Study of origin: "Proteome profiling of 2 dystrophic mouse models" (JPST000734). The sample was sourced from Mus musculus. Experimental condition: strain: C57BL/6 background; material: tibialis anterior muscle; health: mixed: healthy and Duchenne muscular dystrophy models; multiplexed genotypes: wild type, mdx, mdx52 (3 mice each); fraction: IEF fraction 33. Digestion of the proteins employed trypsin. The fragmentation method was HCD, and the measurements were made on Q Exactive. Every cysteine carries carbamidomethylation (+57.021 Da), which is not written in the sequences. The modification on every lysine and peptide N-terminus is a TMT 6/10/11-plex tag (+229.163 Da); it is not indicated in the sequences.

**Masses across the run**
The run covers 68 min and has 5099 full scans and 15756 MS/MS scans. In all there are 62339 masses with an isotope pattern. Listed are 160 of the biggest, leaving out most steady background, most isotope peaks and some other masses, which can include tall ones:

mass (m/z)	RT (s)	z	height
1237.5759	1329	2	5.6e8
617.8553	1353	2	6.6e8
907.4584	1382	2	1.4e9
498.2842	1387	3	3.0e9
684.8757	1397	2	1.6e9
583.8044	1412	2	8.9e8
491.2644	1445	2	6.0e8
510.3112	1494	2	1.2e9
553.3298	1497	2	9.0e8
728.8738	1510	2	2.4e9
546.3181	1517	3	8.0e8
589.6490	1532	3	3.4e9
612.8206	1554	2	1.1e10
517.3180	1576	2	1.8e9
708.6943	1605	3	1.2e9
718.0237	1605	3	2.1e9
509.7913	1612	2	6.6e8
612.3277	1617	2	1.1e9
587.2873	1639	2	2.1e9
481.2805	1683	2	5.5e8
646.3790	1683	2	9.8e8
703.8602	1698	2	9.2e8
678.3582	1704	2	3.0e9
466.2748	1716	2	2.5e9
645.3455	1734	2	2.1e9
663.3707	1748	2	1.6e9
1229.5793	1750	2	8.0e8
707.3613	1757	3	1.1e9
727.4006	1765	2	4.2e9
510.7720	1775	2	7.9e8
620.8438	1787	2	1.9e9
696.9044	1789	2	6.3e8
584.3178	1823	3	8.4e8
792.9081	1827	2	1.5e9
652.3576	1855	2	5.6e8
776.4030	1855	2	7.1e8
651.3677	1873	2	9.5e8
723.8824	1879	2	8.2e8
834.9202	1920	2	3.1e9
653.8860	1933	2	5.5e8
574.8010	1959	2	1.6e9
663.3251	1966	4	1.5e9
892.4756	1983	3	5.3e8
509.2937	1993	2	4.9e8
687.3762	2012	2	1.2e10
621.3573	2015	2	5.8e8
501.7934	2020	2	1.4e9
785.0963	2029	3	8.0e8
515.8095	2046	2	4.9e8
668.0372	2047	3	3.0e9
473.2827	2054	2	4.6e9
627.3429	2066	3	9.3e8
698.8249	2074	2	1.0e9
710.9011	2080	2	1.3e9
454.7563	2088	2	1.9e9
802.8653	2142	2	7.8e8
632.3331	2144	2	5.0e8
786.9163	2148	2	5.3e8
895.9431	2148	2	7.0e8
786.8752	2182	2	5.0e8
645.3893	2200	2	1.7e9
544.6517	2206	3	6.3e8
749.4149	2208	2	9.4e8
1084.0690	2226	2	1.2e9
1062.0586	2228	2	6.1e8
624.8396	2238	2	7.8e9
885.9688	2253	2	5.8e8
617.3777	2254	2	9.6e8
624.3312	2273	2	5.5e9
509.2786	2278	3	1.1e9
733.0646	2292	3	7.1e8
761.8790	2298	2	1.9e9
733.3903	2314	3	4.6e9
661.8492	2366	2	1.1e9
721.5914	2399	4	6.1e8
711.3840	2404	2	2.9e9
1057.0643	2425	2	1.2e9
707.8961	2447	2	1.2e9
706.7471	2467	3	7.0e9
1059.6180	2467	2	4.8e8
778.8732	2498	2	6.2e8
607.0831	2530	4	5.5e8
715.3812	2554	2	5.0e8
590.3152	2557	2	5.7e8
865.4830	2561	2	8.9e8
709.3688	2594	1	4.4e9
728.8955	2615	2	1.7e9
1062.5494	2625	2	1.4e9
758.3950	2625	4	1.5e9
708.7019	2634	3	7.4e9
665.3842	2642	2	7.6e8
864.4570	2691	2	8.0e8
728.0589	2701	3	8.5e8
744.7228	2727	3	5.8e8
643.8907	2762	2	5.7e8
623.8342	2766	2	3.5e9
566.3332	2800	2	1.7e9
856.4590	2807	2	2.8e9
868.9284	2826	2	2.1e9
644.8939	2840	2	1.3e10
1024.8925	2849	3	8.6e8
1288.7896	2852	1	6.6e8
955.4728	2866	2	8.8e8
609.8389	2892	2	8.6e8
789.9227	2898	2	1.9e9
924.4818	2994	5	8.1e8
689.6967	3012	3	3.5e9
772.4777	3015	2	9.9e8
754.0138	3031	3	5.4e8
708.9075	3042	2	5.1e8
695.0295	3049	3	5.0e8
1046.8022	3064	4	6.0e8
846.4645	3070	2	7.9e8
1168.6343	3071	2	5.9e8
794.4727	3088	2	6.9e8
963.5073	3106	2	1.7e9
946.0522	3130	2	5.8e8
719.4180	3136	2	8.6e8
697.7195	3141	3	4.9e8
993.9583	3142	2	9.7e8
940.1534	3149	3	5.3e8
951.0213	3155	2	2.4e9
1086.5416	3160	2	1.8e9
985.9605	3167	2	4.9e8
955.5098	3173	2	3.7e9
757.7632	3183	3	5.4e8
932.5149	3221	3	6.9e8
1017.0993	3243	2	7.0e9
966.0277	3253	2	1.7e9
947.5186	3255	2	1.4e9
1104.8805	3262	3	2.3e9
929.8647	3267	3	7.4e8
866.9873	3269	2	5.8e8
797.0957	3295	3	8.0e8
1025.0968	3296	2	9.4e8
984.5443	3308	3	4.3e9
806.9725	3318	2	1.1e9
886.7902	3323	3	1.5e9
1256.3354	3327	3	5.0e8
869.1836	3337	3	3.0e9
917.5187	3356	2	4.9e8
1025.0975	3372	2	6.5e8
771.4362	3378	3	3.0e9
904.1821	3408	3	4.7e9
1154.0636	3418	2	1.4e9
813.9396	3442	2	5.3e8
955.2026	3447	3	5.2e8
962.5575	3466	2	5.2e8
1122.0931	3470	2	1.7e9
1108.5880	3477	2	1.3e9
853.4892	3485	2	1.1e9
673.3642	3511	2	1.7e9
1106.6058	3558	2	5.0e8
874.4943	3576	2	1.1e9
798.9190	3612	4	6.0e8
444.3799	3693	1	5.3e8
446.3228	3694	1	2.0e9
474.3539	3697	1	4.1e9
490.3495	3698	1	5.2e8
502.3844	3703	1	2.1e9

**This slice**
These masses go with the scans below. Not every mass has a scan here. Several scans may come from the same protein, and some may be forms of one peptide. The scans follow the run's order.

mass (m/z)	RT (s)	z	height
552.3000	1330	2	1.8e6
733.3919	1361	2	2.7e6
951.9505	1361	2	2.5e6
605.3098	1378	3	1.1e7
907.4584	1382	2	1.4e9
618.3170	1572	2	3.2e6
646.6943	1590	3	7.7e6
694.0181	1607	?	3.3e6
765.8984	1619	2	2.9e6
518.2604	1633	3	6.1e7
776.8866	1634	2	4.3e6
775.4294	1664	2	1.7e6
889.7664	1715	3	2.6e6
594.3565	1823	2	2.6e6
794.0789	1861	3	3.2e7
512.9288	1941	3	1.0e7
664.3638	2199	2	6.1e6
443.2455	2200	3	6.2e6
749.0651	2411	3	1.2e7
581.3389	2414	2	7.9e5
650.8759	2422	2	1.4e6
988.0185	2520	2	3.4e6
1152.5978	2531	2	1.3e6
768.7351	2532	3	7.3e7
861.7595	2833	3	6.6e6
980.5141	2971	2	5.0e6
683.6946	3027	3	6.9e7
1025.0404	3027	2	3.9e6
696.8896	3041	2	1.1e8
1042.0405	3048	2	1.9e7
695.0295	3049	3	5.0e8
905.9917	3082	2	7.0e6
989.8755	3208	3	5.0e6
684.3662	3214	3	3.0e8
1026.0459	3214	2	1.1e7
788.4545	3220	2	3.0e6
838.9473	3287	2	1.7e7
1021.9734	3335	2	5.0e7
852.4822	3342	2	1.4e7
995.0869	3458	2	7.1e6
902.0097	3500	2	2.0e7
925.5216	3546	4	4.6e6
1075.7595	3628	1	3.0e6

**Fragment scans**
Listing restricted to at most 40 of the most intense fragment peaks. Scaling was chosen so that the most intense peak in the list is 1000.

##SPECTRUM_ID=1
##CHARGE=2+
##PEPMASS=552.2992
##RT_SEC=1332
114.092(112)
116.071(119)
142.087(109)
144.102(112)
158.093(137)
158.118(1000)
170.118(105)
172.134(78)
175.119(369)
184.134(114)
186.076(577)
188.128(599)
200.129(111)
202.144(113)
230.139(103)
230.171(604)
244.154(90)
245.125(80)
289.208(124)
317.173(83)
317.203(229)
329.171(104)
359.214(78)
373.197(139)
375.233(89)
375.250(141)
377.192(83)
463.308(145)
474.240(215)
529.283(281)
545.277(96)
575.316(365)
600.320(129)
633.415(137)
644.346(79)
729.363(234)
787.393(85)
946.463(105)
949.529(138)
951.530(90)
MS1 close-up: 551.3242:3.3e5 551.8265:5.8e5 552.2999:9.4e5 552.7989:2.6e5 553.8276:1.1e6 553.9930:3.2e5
Peptide call: SPDAELSR, probability 95%
From: D-aspartate oxidase (Ddo, Q922Z0)
Ion assignments:
158.093,y1-NH3
175.119,y1
230.171,whole tag
245.125,y2-NH3
289.208,a1
317.203,b1
375.233,y3
529.283,b3
575.316,y5
600.320,b4
729.363,b5
787.393,y7

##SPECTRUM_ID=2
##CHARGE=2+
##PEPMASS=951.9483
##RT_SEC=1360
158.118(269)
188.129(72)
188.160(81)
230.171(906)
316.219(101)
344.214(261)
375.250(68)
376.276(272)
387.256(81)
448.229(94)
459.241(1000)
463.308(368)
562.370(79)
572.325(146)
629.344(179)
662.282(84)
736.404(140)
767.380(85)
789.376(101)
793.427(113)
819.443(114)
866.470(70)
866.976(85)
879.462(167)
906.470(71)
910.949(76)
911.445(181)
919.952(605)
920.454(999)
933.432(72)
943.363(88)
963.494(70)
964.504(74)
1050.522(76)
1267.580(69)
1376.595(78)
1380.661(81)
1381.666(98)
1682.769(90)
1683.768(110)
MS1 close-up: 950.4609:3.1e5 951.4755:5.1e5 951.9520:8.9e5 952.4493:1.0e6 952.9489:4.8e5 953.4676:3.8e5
Peptide call: NDLGCSGSM[+15.9949]GSESK, probability 99%
From: Immunoglobulin-like and fibronectin type III domain-containing protein 1 (Igfn1, Q3KNY0)
Ion assignments:
230.171,whole tag
316.219,a1
344.214,b1
376.276,y1
459.241,b2
463.308,y2
572.325,b3
629.344,b4
736.404,y5
789.376,b5
819.443,y6-CH4SO
906.470,y7-CH4SO
919.952,precursor-CH4SO++
920.454,precursor-CH4SO++ isotope
933.432,b7
963.494,y8-CH4SO
964.504,y8-CH4SO isotope
1050.522,y9-CH4SO
1267.580,y11-CH4SO
1376.595,b12-CH4SO
1380.661,y12-CH4SO
1381.666,y12-CH4SO isotope

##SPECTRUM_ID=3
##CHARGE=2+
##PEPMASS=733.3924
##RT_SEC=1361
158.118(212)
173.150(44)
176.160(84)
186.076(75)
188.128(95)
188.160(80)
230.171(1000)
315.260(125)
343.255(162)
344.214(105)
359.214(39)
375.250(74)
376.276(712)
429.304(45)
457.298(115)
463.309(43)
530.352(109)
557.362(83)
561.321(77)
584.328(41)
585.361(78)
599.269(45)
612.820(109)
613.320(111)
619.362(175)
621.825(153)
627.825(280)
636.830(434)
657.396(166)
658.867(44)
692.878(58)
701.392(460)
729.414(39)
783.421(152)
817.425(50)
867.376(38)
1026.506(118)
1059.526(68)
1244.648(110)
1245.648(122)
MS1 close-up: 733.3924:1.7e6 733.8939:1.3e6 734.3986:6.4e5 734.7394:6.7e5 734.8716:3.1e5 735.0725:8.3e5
Peptide call: LNQM[+15.9949]DQDK, probability 98%
From: DNA replication licensing factor MCM2 (Mcm2, P97310)
Ion assignments:
230.171,whole tag
315.260,a1
343.255,b1
376.276,y1
429.304,a2
457.298,b2
557.362,a3
585.361,b3
619.362,y3
701.392,precursor-CH4SO++
783.421,b5-CH4SO
817.425,y5-CH4SO
1026.506,b7-CH4SO
1059.526,y7-CH4SO

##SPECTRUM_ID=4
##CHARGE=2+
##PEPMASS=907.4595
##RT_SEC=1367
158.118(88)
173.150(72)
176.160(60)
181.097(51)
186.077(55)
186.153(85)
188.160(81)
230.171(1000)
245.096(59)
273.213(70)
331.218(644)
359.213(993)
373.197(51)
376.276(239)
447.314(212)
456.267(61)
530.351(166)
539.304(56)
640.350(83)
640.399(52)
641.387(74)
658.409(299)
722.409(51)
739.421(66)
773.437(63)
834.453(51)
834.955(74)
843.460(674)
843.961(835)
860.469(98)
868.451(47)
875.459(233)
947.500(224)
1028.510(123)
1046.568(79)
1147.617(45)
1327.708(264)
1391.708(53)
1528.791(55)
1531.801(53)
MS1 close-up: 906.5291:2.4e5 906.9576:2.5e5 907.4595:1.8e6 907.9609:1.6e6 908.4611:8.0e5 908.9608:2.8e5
Peptide call: EPM[+15.9949]TVSSDQM[+15.9949]AK, probability 90%
From: Carbonic anhydrase 3 (Ca3, P16015)
Ion assignments:
230.171,whole tag
331.218,a1
359.213,b1
376.276,y1
447.314,y2
456.267,b2
530.351,y3-CH4SO
539.304,b3-CH4SO
640.350,b4-CH4SO
658.409,y4-CH4SO
722.409,y4
739.421,b5-CH4SO
773.437,y5-CH4SO
860.469,y6-CH4SO
875.459,precursor-CH4SO++
947.500,y7-CH4SO
1028.510,b8-CH4SO
1046.568,y8-CH4SO
1147.617,y9-CH4SO
1391.708,y11-CH4SO

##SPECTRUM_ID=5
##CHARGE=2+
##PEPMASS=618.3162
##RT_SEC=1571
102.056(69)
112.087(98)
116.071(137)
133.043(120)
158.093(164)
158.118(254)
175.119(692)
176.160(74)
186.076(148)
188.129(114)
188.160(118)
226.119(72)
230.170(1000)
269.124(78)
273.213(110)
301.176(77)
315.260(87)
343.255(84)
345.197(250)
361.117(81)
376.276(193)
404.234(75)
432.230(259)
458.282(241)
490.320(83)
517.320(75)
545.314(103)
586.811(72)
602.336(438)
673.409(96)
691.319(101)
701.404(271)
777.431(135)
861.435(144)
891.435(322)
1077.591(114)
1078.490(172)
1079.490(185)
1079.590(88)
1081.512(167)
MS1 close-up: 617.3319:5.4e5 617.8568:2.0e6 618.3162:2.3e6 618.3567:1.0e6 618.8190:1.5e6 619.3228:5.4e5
Peptide call: DSIGVCAER, probability 99%
From: Cytokine receptor-like factor 3 (Crlf3, Q9Z2L7)
Ion assignments:
102.056,immonium E
112.087,immonium R-NH3
133.043,immonium C(cam)
158.093,y1-NH3
175.119,y1
230.170,whole tag
345.197,b1
361.117,internal CAE
404.234,a2
432.230,b2
517.320,a3
545.314,b3
602.336,b4
673.409,a5
691.319,y6
701.404,b5
861.435,b6
891.435,y8

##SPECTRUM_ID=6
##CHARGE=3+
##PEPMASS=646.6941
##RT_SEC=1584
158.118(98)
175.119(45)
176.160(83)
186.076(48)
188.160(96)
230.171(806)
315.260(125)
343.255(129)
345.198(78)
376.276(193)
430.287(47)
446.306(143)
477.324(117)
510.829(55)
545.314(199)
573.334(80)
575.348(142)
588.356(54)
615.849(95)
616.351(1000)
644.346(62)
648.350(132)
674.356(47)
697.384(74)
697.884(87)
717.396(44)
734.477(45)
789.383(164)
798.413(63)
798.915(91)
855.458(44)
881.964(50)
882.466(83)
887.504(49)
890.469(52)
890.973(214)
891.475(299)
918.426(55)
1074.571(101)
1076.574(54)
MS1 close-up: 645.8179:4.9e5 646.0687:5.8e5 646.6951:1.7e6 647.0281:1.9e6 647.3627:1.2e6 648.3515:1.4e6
Peptide call: LSDEDEEGKTK, probability 99%
From: Cardiomyopathy-associated protein 5 (Cmya5, Q70KF4)
Ion assignments:
230.171,whole tag
315.260,a1
343.255,b1
376.276,y1
430.287,b2
446.306,y4++
477.324,y2
510.829,y5++
545.314,b3
575.348,y6++
674.356,b4
697.384,y8++
697.884,y8++ isotope
789.383,b5
798.413,y10++
798.915,y10++ isotope
918.426,b6

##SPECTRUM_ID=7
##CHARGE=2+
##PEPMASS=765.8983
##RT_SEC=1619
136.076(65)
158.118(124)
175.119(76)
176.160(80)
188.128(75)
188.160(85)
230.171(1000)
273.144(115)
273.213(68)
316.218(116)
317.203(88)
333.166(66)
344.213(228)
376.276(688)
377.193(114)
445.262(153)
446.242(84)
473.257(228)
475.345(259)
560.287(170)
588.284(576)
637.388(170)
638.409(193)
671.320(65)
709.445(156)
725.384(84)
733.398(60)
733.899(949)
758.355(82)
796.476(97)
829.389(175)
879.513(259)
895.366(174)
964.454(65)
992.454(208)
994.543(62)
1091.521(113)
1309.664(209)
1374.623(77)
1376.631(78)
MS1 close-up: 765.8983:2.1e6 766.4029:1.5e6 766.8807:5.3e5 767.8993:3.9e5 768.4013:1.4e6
Peptide call: NEDM[+15.9949]SAYVK, probability 99%
From: YEATS domain-containing protein 4 (Yeats4, Q9CR11)
Ion assignments:
136.076,immonium Y
230.171,whole tag
316.218,a1
344.213,b1
376.276,y1
445.262,a2
473.257,b2
475.345,y2
560.287,a3
588.284,b3
638.409,y3
671.320,b4-CH4SO
709.445,y4
733.899,precursor-CH4SO++
758.355,b5-CH4SO
796.476,y5
829.389,b6-CH4SO
879.513,y6-CH4SO
992.454,b7-CH4SO
994.543,y7-CH4SO
1091.521,b8-CH4SO

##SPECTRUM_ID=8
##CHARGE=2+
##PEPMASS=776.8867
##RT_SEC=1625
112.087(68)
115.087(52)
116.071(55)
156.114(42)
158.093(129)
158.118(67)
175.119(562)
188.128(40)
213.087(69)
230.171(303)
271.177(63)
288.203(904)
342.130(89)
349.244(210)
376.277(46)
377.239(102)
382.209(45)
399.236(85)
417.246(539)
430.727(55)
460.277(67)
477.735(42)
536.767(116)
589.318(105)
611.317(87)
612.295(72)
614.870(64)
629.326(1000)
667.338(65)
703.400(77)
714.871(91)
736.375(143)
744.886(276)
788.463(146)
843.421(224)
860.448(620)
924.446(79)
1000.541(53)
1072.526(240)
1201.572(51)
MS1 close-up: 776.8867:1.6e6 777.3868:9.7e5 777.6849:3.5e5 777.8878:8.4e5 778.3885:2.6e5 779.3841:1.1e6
Peptide call: FM[+15.9949]ERDPDELR, probability 99%
From: Ubiquitin carboxyl-terminal hydrolase isozyme L3 (Uchl3, Q9JKB1) (or a close relative)
Ion assignments:
112.087,immonium R-NH3
158.093,y1-NH3
175.119,y1
213.087,internal DP
230.171,whole tag
271.177,y2-NH3
288.203,y2
342.130,internal PDE
349.244,a1
377.239,b1
399.236,y3-H2O
417.246,y3
460.277,b2-CH4SO
589.318,b3-CH4SO
611.317,y5-H2O
612.295,y5-NH3
629.326,y5
744.886,precursor-CH4SO++
860.448,b5-CH4SO
924.446,b5
1072.526,b7-CH4SO
1201.572,b8-CH4SO

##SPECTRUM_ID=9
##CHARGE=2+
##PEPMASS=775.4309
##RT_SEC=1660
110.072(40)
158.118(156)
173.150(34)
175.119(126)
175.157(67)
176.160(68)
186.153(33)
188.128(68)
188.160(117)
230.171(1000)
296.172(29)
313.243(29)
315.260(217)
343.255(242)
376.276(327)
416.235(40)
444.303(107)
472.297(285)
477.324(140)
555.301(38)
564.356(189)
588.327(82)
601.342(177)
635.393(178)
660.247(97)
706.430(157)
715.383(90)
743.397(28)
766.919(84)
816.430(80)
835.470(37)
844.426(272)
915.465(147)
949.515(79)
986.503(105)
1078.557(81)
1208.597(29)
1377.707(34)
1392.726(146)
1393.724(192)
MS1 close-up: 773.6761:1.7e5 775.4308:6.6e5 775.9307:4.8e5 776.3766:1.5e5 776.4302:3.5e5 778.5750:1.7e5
Peptide call: LEENEAASTK, probability 99%
From: SUMO-activating enzyme subunit 2 (Uba2, Q9Z1F9)
Ion assignments:
230.171,whole tag
315.260,a1
343.255,b1
376.276,y1
444.303,a2
472.297,b2
477.324,y2
564.356,y3
601.342,b3
635.393,y4
706.430,y5
715.383,b4
766.919,precursor-NH3++
816.430,a5
835.470,y6
844.426,b5
915.465,b6
949.515,y7
986.503,b7
1078.557,y8

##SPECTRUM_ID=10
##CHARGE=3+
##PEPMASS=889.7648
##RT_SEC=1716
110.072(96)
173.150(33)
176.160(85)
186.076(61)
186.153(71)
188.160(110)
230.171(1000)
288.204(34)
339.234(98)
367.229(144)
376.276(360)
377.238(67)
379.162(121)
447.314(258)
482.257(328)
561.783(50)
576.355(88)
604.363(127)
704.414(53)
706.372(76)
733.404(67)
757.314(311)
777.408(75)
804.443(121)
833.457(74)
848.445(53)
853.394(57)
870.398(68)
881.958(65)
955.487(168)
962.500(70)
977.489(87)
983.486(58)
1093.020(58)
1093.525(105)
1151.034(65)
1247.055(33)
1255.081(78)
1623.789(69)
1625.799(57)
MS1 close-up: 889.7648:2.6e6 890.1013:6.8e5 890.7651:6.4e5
Peptide call: HDCDLLREQYE[+14.0157]EEMEAK, probability 20%; HDCDLLRE[+14.0157]QYEEEMEAK, probability 20%; HDCDLLREQYEE[+14.0157]EMEAK, probability 20%; HDCDLLREQYEEE[+14.0157]MEAK, probability 20%; anything else, probability 20%
Positional isomers that this scan does not fully resolve.
From: Myosin-6 (Myh6, Q02566)
Ion assignments, assuming the first:
110.072,immonium H
230.171,whole tag
339.234,a1
367.229,b1
376.276,y1
379.162,b4++
447.314,y2
482.257,b2
561.783,b7-NH3++
576.355,y3
757.314,b4
870.398,b5
955.487,a6
983.486,b6
1093.525,y15++
1151.034,y16++

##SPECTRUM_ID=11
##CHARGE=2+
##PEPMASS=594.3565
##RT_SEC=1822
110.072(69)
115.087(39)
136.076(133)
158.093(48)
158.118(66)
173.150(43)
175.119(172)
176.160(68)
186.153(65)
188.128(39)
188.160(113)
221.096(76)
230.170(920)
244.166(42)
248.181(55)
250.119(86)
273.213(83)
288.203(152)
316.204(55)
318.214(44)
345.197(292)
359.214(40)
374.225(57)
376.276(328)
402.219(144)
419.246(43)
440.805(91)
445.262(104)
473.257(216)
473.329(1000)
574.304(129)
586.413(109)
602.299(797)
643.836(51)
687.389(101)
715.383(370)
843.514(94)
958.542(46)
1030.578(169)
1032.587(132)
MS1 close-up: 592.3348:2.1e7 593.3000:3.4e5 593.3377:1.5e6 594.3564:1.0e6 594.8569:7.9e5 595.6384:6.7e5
Peptide call: DGAELPK, probability 99%
From: NF-kappa-B inhibitor-interacting Ras-like protein 2 (Nkiras2, Q9CR56)
Ion assignments:
230.170,whole tag
345.197,b1
374.225,a2
376.276,y1
402.219,b2
445.262,a3
473.257,b3
473.329,y2
574.304,a4
586.413,y3
602.299,b4
687.389,a5
715.383,b5
843.514,y6

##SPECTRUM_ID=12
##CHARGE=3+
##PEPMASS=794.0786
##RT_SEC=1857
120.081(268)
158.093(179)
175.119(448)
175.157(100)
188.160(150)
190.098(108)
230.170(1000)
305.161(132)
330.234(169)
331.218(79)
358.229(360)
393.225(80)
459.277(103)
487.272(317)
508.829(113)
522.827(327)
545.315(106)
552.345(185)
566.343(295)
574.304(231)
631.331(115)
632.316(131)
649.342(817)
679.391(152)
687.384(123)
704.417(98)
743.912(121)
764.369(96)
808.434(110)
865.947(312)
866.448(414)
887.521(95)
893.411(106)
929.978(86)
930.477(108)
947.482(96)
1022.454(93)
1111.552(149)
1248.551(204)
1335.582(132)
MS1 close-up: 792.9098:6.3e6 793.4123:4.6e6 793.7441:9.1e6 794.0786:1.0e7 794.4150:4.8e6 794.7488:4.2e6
Peptide call: QESLKSPEEEDQQAFR selected as M+1, probability 99%
From: Nestin (Nes, Q6P5H2)
Ion assignments:
120.081,immonium F
158.093,y1-NH3
175.119,y1
230.170,whole tag
305.161,y2-NH3
330.234,a1
358.229,b1
393.225,y3
459.277,a2
487.272,b2
522.827,b5++
566.343,b6++
574.304,b3
632.316,y5-NH3
649.342,y5
679.391,b8++
687.384,b4
743.912,b9++
764.369,y6
808.434,b10++
865.947,b11++
866.448,b11++ isotope
893.411,y7
929.978,b12++
930.477,b12++ isotope
1022.454,y8
1248.551,y10
1335.582,y11

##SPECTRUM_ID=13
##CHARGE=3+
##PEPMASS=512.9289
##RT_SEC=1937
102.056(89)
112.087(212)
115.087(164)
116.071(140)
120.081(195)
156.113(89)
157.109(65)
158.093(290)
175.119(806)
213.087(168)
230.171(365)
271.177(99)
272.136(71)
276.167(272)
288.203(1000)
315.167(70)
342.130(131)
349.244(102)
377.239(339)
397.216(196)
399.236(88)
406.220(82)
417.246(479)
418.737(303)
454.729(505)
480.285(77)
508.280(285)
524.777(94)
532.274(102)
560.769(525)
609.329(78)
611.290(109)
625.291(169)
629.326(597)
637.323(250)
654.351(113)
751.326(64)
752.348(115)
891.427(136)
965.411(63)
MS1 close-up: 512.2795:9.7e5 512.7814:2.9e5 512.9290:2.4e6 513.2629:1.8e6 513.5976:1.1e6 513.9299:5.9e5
Compared with scan 8, the neutral mass is about 15.99 Da lighter. Recurring here: that scan's b1, y1, y2, y3 and y5.
Peptide call: FMERDPDELR, probability 99%
From: Ubiquitin carboxyl-terminal hydrolase isozyme L3 (Uchl3, Q9JKB1) (or a close relative)
Ion assignments:
102.056,immonium E
112.087,immonium R-NH3
120.081,immonium F
157.109,y1-H2O
158.093,y1-NH3
175.119,y1
213.087,internal DP
230.171,whole tag
271.177,y2-NH3
272.136,internal RD
288.203,y2
315.167,y5++
342.130,internal PDE
349.244,a1
377.239,b1
397.216,b4++
399.236,y3-H2O
417.246,y3
454.729,b5++
480.285,a2
508.280,b2
532.274,y4
560.769,b7++
609.329,a3
625.291,b8++
629.326,y5
637.323,b3
891.427,b5-NH3

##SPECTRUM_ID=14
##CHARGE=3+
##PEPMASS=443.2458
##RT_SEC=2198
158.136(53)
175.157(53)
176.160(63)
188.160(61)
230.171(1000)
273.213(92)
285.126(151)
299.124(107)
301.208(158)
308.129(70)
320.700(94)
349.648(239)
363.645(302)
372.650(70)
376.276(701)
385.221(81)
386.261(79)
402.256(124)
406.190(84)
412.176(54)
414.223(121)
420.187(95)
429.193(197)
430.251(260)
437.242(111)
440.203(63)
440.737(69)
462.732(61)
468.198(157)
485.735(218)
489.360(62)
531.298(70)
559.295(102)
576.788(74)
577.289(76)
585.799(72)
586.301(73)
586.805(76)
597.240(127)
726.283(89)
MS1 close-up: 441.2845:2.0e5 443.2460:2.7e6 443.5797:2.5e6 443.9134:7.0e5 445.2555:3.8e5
Peptide call: AEEELIK plus a calcium ion in place of two protons (+37.947 Da), site not determined, probability 90%
From: Myc box-dependent-interacting protein 1 (Bin1, O08539) (or a close relative)
Ion assignments:
230.171,whole tag
273.213,a1
301.208,b1
376.276,y1
437.242,precursor-H2O+++
440.203,a2
468.198,b2
489.360,y2
597.240,b3
726.283,b4

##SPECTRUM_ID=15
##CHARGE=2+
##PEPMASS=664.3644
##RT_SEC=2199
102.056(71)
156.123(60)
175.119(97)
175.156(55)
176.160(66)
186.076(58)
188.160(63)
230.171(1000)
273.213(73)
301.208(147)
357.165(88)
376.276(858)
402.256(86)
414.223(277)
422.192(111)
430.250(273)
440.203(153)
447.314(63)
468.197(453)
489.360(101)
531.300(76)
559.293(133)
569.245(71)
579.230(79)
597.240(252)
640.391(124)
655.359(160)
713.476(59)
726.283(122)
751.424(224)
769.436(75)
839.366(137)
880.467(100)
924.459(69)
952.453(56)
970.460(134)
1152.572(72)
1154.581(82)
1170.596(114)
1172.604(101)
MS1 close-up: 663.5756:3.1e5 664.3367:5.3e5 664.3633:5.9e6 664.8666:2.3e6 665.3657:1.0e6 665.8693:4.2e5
The same neutral mass as scan 14, at another charge and at about the same time. A modification may sit on another residue here, which would move the fragments between the two sites. The peaks in common include that scan's b1, b3, b4, y1 and y2.
Peptide call: AEEELIK, carrying a calcium ion in place of two protons (+37.947 Da) at an undetermined site, probability 90%
From: Myc box-dependent-interacting protein 1 (Bin1, O08539) (or a close relative)
Ion assignments:
102.056,immonium E
230.171,whole tag
273.213,a1
301.208,b1
376.276,y1
402.256,a2
430.250,b2
489.360,y2
569.245,a3
579.230,b3-H2O
597.240,b3
655.359,precursor-H2O++
713.476,y4-H2O
726.283,b4
839.366,b5
880.467,y5-H2O
924.459,a6
952.453,b6

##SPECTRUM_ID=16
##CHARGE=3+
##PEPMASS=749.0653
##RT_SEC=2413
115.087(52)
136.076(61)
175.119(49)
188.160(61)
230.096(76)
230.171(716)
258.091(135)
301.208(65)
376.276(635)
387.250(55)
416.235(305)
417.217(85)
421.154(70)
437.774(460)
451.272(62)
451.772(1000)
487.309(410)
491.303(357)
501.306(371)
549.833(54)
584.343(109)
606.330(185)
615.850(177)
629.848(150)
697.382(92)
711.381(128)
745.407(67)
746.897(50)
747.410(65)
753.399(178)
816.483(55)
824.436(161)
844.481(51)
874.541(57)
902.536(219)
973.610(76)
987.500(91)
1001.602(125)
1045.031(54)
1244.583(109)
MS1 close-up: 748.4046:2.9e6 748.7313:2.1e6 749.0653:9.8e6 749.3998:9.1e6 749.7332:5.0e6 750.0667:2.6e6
Peptide call: ADKEVPCYAFDDK, probability 99%
From: Cation-independent mannose-6-phosphate receptor (Igf2r, Q07113)
Ion assignments:
136.076,immonium Y
230.096,internal PC-CO
230.171,whole tag
258.091,internal PC
301.208,b1
376.276,y1
387.250,b3++
416.235,b2
421.154,internal PCY
451.772,b4++
487.309,internal KE
491.303,y2
501.306,b5++
549.833,b6++
606.330,y3
629.848,b7++
711.381,b8++
746.897,b9++
753.399,y4
824.436,y5
874.541,a4
902.536,b4
973.610,a5
987.500,y6
1001.602,b5
1244.583,y8

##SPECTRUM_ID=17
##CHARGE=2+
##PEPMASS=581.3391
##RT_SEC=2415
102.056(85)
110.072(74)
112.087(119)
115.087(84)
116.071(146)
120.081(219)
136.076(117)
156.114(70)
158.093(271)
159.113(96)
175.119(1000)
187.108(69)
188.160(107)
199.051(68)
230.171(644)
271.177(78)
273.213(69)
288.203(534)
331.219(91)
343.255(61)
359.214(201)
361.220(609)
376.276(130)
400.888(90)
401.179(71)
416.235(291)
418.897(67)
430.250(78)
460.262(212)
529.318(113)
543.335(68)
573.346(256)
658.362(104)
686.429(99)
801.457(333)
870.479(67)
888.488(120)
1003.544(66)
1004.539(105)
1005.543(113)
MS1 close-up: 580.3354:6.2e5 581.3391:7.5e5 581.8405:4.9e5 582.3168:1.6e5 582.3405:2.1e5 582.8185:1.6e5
Peptide call: ETILN[+0.9840]SVR, probability 99%
From: Ribosome-releasing factor 2, mitochondrial (Gfm2, Q8R2Q4)
Ion assignments:
102.056,immonium E
112.087,immonium R-NH3
158.093,y1-NH3
159.113,internal SV-CO
175.119,y1
187.108,internal SV
230.171,whole tag
331.219,a1
359.214,b1
361.220,y3
460.262,b2
573.346,b3
686.429,b4
801.457,b5
870.479,b6-H2O
888.488,b6

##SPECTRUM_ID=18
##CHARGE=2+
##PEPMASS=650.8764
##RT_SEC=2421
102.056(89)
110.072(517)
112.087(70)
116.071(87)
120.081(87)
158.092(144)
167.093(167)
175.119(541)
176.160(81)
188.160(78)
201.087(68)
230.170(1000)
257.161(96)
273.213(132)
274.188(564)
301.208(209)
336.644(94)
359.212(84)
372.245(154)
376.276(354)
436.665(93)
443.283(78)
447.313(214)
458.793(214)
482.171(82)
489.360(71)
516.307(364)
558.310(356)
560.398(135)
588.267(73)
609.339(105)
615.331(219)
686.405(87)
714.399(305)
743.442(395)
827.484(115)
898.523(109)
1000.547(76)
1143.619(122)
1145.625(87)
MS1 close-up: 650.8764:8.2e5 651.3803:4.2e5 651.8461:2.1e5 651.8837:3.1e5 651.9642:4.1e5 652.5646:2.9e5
Peptide call: AAADGVLAEVR, probability 99%
From: Programmed cell death protein 7 (Pdcd7, Q9WTY1)
Ion assignments:
102.056,immonium E
112.087,immonium R-NH3
158.092,y1-NH3
175.119,y1
201.087,internal AE
230.170,whole tag
257.161,y2-NH3
273.213,a1
274.188,y2
301.208,b1
372.245,b2
443.283,b3
558.310,b4
615.331,b5
686.405,a6
714.399,b6
743.442,y7
827.484,b7
898.523,b8
1000.547,y10

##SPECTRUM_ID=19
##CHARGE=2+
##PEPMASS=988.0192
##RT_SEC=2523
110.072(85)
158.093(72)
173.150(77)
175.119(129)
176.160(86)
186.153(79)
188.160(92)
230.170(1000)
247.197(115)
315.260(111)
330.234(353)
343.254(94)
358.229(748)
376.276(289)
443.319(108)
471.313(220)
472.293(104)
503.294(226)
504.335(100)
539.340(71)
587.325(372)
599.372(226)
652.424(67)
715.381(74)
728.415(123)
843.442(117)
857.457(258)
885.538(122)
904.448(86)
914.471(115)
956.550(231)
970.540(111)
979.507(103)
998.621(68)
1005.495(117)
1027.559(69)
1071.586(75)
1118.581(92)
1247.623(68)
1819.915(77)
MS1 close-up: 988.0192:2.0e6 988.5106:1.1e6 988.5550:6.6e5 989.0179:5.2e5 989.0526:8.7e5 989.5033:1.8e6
Peptide call: QIQEEITGNTEALSGR, probability 99%
From: Alpha-parvin (Parva, Q9EPC1)
Ion assignments:
158.093,y1-NH3
175.119,y1
230.170,whole tag
330.234,a1
358.229,b1
443.319,a2
471.313,b2
503.294,y5
599.372,b3
728.415,b4
857.457,b5
904.448,y9
970.540,b6
979.507,precursor-NH3++
1005.495,y10
1071.586,b7
1118.581,y11
1247.623,y12

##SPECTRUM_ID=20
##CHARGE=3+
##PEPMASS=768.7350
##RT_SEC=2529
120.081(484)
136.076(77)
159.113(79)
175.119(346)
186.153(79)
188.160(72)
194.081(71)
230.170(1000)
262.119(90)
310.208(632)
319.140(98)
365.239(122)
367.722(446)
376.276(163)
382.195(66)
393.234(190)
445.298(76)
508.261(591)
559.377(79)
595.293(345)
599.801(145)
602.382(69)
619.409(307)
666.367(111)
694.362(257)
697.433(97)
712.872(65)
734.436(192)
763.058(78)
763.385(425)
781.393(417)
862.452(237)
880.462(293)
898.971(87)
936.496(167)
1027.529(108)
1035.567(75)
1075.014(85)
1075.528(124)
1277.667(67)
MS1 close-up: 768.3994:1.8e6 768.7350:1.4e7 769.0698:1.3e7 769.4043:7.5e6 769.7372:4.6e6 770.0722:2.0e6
Peptide call: YDSVSVFNGAVSDDSKR, probability 99%
From: Procollagen C-endopeptidase enhancer 1 (Pcolce, Q61398)
Ion assignments:
120.081,immonium F
136.076,immonium Y
175.119,y1
230.170,whole tag
262.119,internal FN
310.208,y3++
319.140,internal FNG
365.239,a1
367.722,y4++
393.234,b1
445.298,internal SK
508.261,b2
595.293,b3
602.382,y3-NH3
619.409,y3
666.367,a4
694.362,b4
712.872,y11++
734.436,y4
763.058,precursor-NH3+++
763.385,b5-H2O
781.393,b5
862.452,b6-H2O
880.462,b6
898.971,y15++
936.496,y6
1027.529,b7
1035.567,y7
1277.667,y10

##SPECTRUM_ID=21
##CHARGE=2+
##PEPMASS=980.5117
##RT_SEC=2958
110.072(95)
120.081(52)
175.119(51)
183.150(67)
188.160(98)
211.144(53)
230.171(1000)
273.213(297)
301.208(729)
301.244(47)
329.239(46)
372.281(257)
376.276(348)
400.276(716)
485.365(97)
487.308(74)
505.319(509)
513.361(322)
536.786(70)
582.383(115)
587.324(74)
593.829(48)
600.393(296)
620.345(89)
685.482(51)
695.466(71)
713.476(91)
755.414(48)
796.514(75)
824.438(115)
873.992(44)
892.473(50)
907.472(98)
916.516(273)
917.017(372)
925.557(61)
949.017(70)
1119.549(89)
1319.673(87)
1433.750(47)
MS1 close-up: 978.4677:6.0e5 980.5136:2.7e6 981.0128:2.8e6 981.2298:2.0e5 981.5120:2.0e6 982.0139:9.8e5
Peptide call: AVISLM[+15.9949]EM[+15.9949]GFDEK, probability 99%
From: Ubiquitin-associated domain-containing protein 1 (Ubac1, Q8VDI7)
Ion assignments:
120.081,immonium F
230.171,whole tag
273.213,a1
301.208,b1
372.281,a2
376.276,y1
400.276,b2
485.365,a3
487.308,y2-H2O
505.319,y2
513.361,b3
582.383,b4-H2O
600.393,b4
620.345,y3
685.482,a5
695.466,b5-H2O
713.476,b5
796.514,b6-CH4SO
824.438,y5
907.472,y6-CH4SO
925.557,b7-CH4SO

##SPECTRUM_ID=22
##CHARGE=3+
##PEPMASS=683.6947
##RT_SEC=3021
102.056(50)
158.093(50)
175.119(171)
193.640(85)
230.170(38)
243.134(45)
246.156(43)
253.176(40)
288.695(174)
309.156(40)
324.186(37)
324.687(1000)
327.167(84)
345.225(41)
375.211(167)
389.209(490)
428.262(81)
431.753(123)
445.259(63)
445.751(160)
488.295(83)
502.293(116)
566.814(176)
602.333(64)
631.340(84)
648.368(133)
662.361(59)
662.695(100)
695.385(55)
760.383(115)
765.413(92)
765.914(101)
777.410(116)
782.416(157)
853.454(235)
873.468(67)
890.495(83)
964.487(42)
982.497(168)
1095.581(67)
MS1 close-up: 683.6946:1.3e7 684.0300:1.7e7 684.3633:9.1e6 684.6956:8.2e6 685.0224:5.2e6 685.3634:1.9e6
Peptide call: RFDEILEASD[-18.0106]GIM[+15.9949]VAR, probability 90%
From: Pyruvate kinase PKM (Pkm, P52480)
Ion assignments:
102.056,immonium E
158.093,y1-NH3
175.119,y1
193.640,b1++
230.170,whole tag
243.134,internal EI
246.156,y2
324.687,b3++
345.225,y3
389.209,b4++
428.262,y4-CH4SO
445.751,b5++
502.293,b6++
566.814,b7++
602.333,b8++
631.340,b3-NH3
648.368,b3
662.361,y6
695.385,y7-CH4SO
760.383,b4-NH3
777.410,b4
782.416,y8-CH4SO
853.454,y9-CH4SO
873.468,b5-NH3
890.495,b5
982.497,y10-CH4SO
1095.581,y11-CH4SO

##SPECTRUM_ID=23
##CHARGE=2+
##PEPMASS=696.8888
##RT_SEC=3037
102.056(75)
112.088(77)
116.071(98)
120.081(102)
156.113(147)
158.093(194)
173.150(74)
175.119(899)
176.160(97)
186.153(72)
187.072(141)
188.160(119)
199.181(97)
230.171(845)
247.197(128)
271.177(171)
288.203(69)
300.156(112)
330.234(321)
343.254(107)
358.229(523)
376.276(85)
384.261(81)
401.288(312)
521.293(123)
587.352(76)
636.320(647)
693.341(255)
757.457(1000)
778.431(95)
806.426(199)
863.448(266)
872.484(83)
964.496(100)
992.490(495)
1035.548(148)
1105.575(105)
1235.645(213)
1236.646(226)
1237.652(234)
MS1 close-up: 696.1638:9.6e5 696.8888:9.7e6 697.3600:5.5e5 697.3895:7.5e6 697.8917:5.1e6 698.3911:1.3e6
Peptide call: QYDGLGELLR, probability 99%
From: Ryanodine receptor 1 (Ryr1, E9PZQ0)
Ion assignments:
102.056,immonium E
112.088,immonium R-NH3
158.093,y1-NH3
175.119,y1
187.072,internal GE
230.171,whole tag
271.177,y2-NH3
288.203,y2
300.156,internal LGE
330.234,a1
358.229,b1
384.261,y3-NH3
401.288,y3
521.293,b2
587.352,y5
636.320,b3
693.341,b4
757.457,y7
778.431,a5
806.426,b5
863.448,b6
872.484,y8
964.496,a7
992.490,b7
1035.548,y9
1105.575,b8

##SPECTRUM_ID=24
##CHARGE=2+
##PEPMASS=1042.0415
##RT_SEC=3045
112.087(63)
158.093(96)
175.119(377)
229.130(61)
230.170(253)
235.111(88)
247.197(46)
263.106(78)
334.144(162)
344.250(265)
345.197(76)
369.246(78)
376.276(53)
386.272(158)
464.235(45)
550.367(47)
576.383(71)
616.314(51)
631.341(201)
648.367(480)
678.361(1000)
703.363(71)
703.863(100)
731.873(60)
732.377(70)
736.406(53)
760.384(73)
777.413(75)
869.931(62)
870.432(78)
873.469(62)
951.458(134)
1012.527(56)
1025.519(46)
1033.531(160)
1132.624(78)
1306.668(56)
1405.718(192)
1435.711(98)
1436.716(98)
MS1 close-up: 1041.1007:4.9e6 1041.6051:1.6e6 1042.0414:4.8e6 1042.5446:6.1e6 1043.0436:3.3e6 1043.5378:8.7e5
Compared with scan 22, the neutral mass is about 34.01 Da heavier. Shared peaks include that scan's b3, b4 and y1.
Peptide call: RFDEILEASDGIM[+31.9898]VAR, probability 85%; anything else, probability 15%
From: Pyruvate kinase PKM (Pkm, P52480)
Ion assignments:
112.087,immonium R-NH3
158.093,y1-NH3
175.119,y1
229.130,y2-NH3
230.170,whole tag
235.111,internal M[+31.9898]V-CO
263.106,internal M[+31.9898]V
334.144,internal GIM[+31.9898]
386.272,b1
631.341,b3-NH3
648.367,b3
678.361,y6
703.363,b10++
703.863,b10++ isotope
731.873,b11++
732.377,b11++ isotope
760.384,b4-NH3
777.413,b4
869.931,b13++
870.432,b13++ isotope
873.469,b5-NH3
951.458,y9
1033.531,precursor-NH3++
1132.624,b7
1306.668,y12
1405.718,b10
1435.711,y13
1436.716,y13 isotope

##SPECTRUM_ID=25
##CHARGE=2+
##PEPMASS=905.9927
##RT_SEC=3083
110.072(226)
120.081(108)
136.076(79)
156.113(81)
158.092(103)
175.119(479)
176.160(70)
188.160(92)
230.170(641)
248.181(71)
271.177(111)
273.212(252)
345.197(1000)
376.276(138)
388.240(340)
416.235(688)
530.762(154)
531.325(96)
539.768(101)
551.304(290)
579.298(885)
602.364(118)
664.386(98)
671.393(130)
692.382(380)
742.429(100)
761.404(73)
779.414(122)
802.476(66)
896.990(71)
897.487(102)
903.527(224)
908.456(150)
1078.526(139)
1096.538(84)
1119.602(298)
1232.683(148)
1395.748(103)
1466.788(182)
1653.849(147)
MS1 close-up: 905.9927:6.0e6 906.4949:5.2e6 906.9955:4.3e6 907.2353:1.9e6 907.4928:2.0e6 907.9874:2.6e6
Peptide call: DAYISETSIAGSVLR, probability 99%
From: Coagulation factor XIII B chain (F13b, Q07968)
Ion assignments:
136.076,immonium Y
158.092,y1-NH3
175.119,y1
230.170,whole tag
271.177,y2-NH3
345.197,b1
388.240,a2
416.235,b2
531.325,y5
551.304,a3
579.298,b3
602.364,y6
664.386,a4
692.382,b4
761.404,b5-H2O
779.414,b5
802.476,y8
896.990,precursor-H2O++
897.487,precursor-H2O++ isotope
903.527,y9
908.456,b6
1078.526,b8-H2O
1096.538,b8
1119.602,y11
1232.683,y12
1395.748,y13
1466.788,y14

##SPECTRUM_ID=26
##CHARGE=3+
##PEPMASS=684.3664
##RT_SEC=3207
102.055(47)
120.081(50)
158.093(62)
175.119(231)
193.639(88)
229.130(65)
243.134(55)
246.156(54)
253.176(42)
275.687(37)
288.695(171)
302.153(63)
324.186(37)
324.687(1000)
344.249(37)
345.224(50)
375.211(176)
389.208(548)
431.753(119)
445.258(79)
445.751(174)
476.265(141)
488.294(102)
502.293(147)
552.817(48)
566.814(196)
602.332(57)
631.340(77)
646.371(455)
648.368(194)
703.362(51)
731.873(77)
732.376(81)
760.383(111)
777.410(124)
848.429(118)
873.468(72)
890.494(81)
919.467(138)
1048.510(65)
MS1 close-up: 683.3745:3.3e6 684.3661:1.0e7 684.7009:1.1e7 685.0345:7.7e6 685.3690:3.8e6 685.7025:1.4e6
Relative to scan 24, this peptide measures about 31.99 Da lighter. Recurring here: scan 24's b3, b4, b10++, b11++ and y1. Moved by the same mass: that scan's y6 to 646.371, y9 to 919.467.
Peptide call: RFDEILEASDGIMVAR, probability 99%
From: Pyruvate kinase PKM (Pkm, P52480)
Ion assignments:
102.055,immonium E
120.081,immonium F
158.093,y1-NH3
175.119,y1
193.639,b1++
229.130,y2-NH3
243.134,internal EI
246.156,y2
302.153,internal GIM
324.687,b3++
345.224,y3
389.208,b4++
445.751,b5++
476.265,y4
502.293,b6++
566.814,b7++
602.332,b8++
631.340,b3-NH3
646.371,y6
648.368,b3
703.362,b10++
731.873,b11++
732.376,b11++ isotope
760.383,b4-NH3
777.410,b4
848.429,y8
873.468,b5-NH3
890.494,b5
919.467,y9
1048.510,y10

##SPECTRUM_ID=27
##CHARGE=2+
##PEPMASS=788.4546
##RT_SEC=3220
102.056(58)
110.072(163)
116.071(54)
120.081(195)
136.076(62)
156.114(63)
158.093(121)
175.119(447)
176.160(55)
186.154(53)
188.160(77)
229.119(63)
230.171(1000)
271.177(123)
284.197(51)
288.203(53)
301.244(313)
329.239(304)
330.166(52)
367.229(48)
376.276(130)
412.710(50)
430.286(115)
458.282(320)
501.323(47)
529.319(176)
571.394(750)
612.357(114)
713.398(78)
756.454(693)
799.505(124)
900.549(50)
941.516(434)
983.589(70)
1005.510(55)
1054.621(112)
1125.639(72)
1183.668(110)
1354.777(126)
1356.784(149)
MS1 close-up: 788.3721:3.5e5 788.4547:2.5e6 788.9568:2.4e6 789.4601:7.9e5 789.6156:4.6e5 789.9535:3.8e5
Peptide call: VEAM[+15.9949]TLDLAVLR, probability 99%
From: WW domain-containing oxidoreductase (Wwox, Q91WL8)
Ion assignments:
102.056,immonium E
158.093,y1-NH3
175.119,y1
229.119,internal LD
230.171,whole tag
271.177,y2-NH3
284.197,internal LAV
288.203,y2
301.244,a1
329.239,b1
330.166,internal TLD
430.286,a2
458.282,b2
501.323,a3
529.319,b3
571.394,y5
612.357,b4-CH4SO
756.454,precursor-CH4SO++
799.505,y7
900.549,y8
941.516,b7-CH4SO
983.589,y9-CH4SO
1005.510,b7
1054.621,y10-CH4SO
1125.639,b9-CH4SO
1183.668,y11-CH4SO

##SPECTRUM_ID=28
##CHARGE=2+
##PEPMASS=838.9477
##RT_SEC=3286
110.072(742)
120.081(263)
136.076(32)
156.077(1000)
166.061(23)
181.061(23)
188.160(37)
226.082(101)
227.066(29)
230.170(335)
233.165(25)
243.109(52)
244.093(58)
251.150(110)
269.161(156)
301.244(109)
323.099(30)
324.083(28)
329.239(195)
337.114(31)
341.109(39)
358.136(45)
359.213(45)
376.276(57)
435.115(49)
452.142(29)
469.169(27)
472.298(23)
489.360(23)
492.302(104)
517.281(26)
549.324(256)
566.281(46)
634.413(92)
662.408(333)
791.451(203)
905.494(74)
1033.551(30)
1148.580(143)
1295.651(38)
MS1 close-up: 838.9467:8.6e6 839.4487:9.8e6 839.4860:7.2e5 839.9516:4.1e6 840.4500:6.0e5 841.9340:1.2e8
Peptide call: VYGIENQDFLLH, probability 99%
From: Ryanodine receptor 1 (Ryr1, E9PZQ0)
Ion assignments:
110.072,immonium H
120.081,immonium F
136.076,immonium Y
156.077,y1
226.082,internal EN-H2O
230.170,whole tag
243.109,internal NQ
244.093,internal EN
251.150,y2-H2O
269.161,y2
301.244,a1
329.239,b1
358.136,internal NQD
492.302,b2
549.324,b3
634.413,a4
662.408,b4
791.451,b5
905.494,b6
1033.551,b7
1148.580,b8
1295.651,b9

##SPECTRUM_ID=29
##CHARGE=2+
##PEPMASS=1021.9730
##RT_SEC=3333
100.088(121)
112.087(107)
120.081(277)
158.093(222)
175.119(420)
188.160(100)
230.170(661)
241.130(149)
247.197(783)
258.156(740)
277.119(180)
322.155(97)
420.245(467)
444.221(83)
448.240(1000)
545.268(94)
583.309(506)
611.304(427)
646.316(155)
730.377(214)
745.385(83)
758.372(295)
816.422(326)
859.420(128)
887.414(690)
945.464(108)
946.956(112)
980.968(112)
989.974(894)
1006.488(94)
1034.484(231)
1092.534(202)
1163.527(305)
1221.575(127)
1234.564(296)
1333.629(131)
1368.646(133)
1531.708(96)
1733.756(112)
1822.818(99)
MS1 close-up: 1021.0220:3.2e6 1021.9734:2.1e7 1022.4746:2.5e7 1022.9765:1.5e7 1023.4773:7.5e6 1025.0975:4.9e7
Peptide call: W[+31.9898]YFEFEAVTTGEM[+15.9949]R, probability 90%
From: Ryanodine receptor 1 (Ryr1, E9PZQ0)
Ion assignments:
112.087,immonium R-NH3
120.081,immonium F
158.093,y1-NH3
175.119,y1
230.170,whole tag
258.156,y2-CH4SO
277.119,internal FE
322.155,y2
420.245,a1
444.221,y4-CH4SO
448.240,b1
545.268,y5-CH4SO
583.309,a2
611.304,b2
646.316,y6-CH4SO
730.377,a3
745.385,y7-CH4SO
758.372,b3
816.422,y8-CH4SO
859.420,a4
887.414,b4
945.464,y9-CH4SO
989.974,precursor-CH4SO++
1006.488,a5
1034.484,b5
1092.534,y10-CH4SO
1163.527,b6
1221.575,y11-CH4SO
1234.564,b7
1333.629,b8
1368.646,y12-CH4SO
1531.708,y13-CH4SO

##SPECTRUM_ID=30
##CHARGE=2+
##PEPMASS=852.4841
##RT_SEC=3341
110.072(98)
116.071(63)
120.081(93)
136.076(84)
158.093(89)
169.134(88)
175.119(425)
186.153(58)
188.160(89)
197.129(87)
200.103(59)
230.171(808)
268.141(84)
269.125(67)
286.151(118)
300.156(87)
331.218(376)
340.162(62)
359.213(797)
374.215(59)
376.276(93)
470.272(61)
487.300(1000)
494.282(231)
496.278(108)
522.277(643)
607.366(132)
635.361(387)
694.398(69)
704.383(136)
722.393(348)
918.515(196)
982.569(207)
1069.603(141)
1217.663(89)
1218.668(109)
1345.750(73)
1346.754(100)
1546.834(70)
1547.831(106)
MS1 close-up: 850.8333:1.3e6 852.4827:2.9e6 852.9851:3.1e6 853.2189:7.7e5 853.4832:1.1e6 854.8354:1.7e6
Peptide call: EYLSPVLADLAQR, probability 99%
From: Ribosome-releasing factor 2, mitochondrial (Gfm2, Q8R2Q4)
Ion assignments:
136.076,immonium Y
158.093,y1-NH3
169.134,internal PV-CO
175.119,y1
197.129,internal PV
200.103,internal AQ
230.171,whole tag
286.151,y2-NH3
300.156,internal LAD
331.218,a1
359.213,b1
374.215,y3
470.272,y4-NH3
487.300,y4
494.282,a2
496.278,internal PVLAD
522.277,b2
607.366,a3
635.361,b3
694.398,a4
704.383,b4-H2O
722.393,b4
918.515,b6
982.569,y9
1069.603,y10
1217.663,b9
1218.668,b9 isotope
1345.750,y12
1346.754,y12 isotope

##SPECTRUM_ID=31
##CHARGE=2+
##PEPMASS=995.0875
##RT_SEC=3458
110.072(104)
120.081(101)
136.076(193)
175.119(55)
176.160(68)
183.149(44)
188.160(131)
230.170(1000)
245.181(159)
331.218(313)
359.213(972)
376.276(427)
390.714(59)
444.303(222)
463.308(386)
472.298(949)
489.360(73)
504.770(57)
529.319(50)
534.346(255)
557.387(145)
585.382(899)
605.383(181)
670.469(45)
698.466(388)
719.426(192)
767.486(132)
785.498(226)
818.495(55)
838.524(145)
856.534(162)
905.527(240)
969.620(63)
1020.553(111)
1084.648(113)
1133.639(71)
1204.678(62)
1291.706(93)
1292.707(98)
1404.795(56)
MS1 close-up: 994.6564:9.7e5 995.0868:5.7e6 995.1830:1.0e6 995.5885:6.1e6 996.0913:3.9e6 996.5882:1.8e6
Peptide call: ELLLSAIDSVNAASK, probability 99%
From: 28S rRNA (cytosine-C(5))-methyltransferase (Nop2, Q922K7)
Ion assignments:
230.170,whole tag
331.218,a1
359.213,b1
376.276,y1
444.303,a2
463.308,y2
472.298,b2
534.346,y3
557.387,a3
585.382,b3
605.383,y4
670.469,a4
698.466,b4
719.426,y5
767.486,b5-H2O
785.498,b5
818.495,y6
838.524,b6-H2O
856.534,b6
905.527,y7
969.620,b7
1020.553,y8
1084.648,b8
1133.639,y9
1204.678,y10
1291.706,y11
1292.707,y11 isotope
1404.795,y12

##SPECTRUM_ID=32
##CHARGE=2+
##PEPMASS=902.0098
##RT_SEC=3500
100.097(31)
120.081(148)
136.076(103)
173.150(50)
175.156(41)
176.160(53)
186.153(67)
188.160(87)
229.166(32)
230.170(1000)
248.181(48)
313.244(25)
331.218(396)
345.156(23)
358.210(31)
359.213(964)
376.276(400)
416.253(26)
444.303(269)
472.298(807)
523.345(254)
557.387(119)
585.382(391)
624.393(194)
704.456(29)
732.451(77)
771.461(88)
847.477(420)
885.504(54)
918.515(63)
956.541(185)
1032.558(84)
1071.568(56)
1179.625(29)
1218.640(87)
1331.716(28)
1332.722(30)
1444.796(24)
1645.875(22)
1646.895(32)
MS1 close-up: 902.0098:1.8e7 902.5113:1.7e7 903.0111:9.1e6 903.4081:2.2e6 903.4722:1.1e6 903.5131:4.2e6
Peptide call: ELIFDANFTFK, probability 99%
From: Arsenite methyltransferase (As3mt, Q91WU5)
Ion assignments:
120.081,immonium F
230.170,whole tag
331.218,a1
359.213,b1
376.276,y1
444.303,a2
472.298,b2
523.345,y2
557.387,a3
585.382,b3
624.393,y3
704.456,a4
732.451,b4
771.461,y4
847.477,b5
885.504,y5
918.515,b6
956.541,y6
1032.558,b7
1071.568,y7
1179.625,b8
1218.640,y8
1331.716,y9
1332.722,y9 isotope
1444.796,y10

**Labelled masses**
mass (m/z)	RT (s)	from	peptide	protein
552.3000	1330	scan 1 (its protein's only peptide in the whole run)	SPDAELSR	Ddo (rests on one peptide)
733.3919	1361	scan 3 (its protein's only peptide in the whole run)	LNQM[+15.9949]DQDK	Mcm2 (rests on one peptide)
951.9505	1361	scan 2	NDLGCSGSM[+15.9949]GSESK	Igfn1
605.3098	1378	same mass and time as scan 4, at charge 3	EPM[+15.9949]TVSSDQM[+15.9949]AK	Ca3
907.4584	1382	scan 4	EPM[+15.9949]TVSSDQM[+15.9949]AK	Ca3
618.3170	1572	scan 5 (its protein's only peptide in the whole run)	DSIGVCAER	Crlf3 (rests on one peptide)
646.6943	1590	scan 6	LSDEDEEGKTK	Cmya5
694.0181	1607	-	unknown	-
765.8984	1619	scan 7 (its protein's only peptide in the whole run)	NEDM[+15.9949]SAYVK	Yeats4 (rests on one peptide)
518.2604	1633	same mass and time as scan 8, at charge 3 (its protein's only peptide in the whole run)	FM[+15.9949]ERDPDELR	Uchl3 (or a close relative) (rests on one peptide)
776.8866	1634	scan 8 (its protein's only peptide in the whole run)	FM[+15.9949]ERDPDELR	Uchl3 (or a close relative) (rests on one peptide)
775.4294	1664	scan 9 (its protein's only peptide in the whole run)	LEENEAASTK	Uba2 (rests on one peptide)
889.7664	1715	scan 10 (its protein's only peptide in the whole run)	HDCDLLREQYE[+14.0157]EEMEAK (site uncertain)	Myh6 (rests on one peptide)
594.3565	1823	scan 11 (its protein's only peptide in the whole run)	DGAELPK	Nkiras2 (rests on one peptide)
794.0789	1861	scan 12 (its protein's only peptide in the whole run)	QESLKSPEEEDQQAFR selected as M+1	Nes (rests on one peptide)
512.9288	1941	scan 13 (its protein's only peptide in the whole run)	FMERDPDELR	Uchl3 (or a close relative) (rests on one peptide)
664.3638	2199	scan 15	AEEELIK with a calcium ion in place of two protons (+37.947 Da); the site is not settled	Bin1 (or a close relative)
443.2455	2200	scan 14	AEEELIK and a calcium ion in place of two protons (+37.947 Da), position not fixed by the fragments	Bin1 (or a close relative)
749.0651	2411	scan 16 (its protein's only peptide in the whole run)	ADKEVPCYAFDDK	Igf2r (rests on one peptide)
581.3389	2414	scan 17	ETILN[+0.9840]SVR	Gfm2
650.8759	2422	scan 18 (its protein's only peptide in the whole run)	AAADGVLAEVR	Pdcd7 (rests on one peptide)
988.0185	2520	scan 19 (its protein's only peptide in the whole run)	QIQEEITGNTEALSGR	Parva (rests on one peptide)
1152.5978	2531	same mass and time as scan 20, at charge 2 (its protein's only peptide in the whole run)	YDSVSVFNGAVSDDSKR	Pcolce (rests on one peptide)
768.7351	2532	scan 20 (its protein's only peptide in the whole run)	YDSVSVFNGAVSDDSKR	Pcolce (rests on one peptide)
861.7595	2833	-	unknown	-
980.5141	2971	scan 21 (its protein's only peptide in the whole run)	AVISLM[+15.9949]EM[+15.9949]GFDEK	Ubac1 (rests on one peptide)
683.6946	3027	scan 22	RFDEILEASD[-18.0106]GIM[+15.9949]VAR	Pkm
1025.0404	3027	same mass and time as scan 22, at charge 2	RFDEILEASD[-18.0106]GIM[+15.9949]VAR	Pkm
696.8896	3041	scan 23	QYDGLGELLR	Ryr1
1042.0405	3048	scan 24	RFDEILEASDGIM[+31.9898]VAR	Pkm
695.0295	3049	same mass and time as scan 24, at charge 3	RFDEILEASDGIM[+31.9898]VAR	Pkm
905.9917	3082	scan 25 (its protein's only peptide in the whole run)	DAYISETSIAGSVLR	F13b (rests on one peptide)
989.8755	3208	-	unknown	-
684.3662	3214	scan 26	RFDEILEASDGIMVAR	Pkm
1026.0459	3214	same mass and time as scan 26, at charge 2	RFDEILEASDGIMVAR	Pkm
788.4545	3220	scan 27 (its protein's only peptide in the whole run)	VEAM[+15.9949]TLDLAVLR	Wwox (rests on one peptide)
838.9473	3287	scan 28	VYGIENQDFLLH	Ryr1
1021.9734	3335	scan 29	W[+31.9898]YFEFEAVTTGEM[+15.9949]R	Ryr1
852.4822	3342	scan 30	EYLSPVLADLAQR	Gfm2
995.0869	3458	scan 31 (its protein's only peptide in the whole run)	ELLLSAIDSVNAASK	Nop2 (rests on one peptide)
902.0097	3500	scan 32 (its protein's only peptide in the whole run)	ELIFDANFTFK	As3mt (rests on one peptide)
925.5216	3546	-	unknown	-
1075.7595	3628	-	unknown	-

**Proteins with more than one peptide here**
- Scans 17 and 30: 2 peptides of Ribosome-releasing factor 2, mitochondrial (Gfm2, Q8R2Q4). These scans cover residues 565-572 and 696-708 of its 779 residues.
- Scans 23, 28 and 29: 3 peptides of Ryanodine receptor 1 (Ryr1, E9PZQ0). These scans cover residues 1089-1102, 2128-2137 and 2510-2521 of its 5035 residues.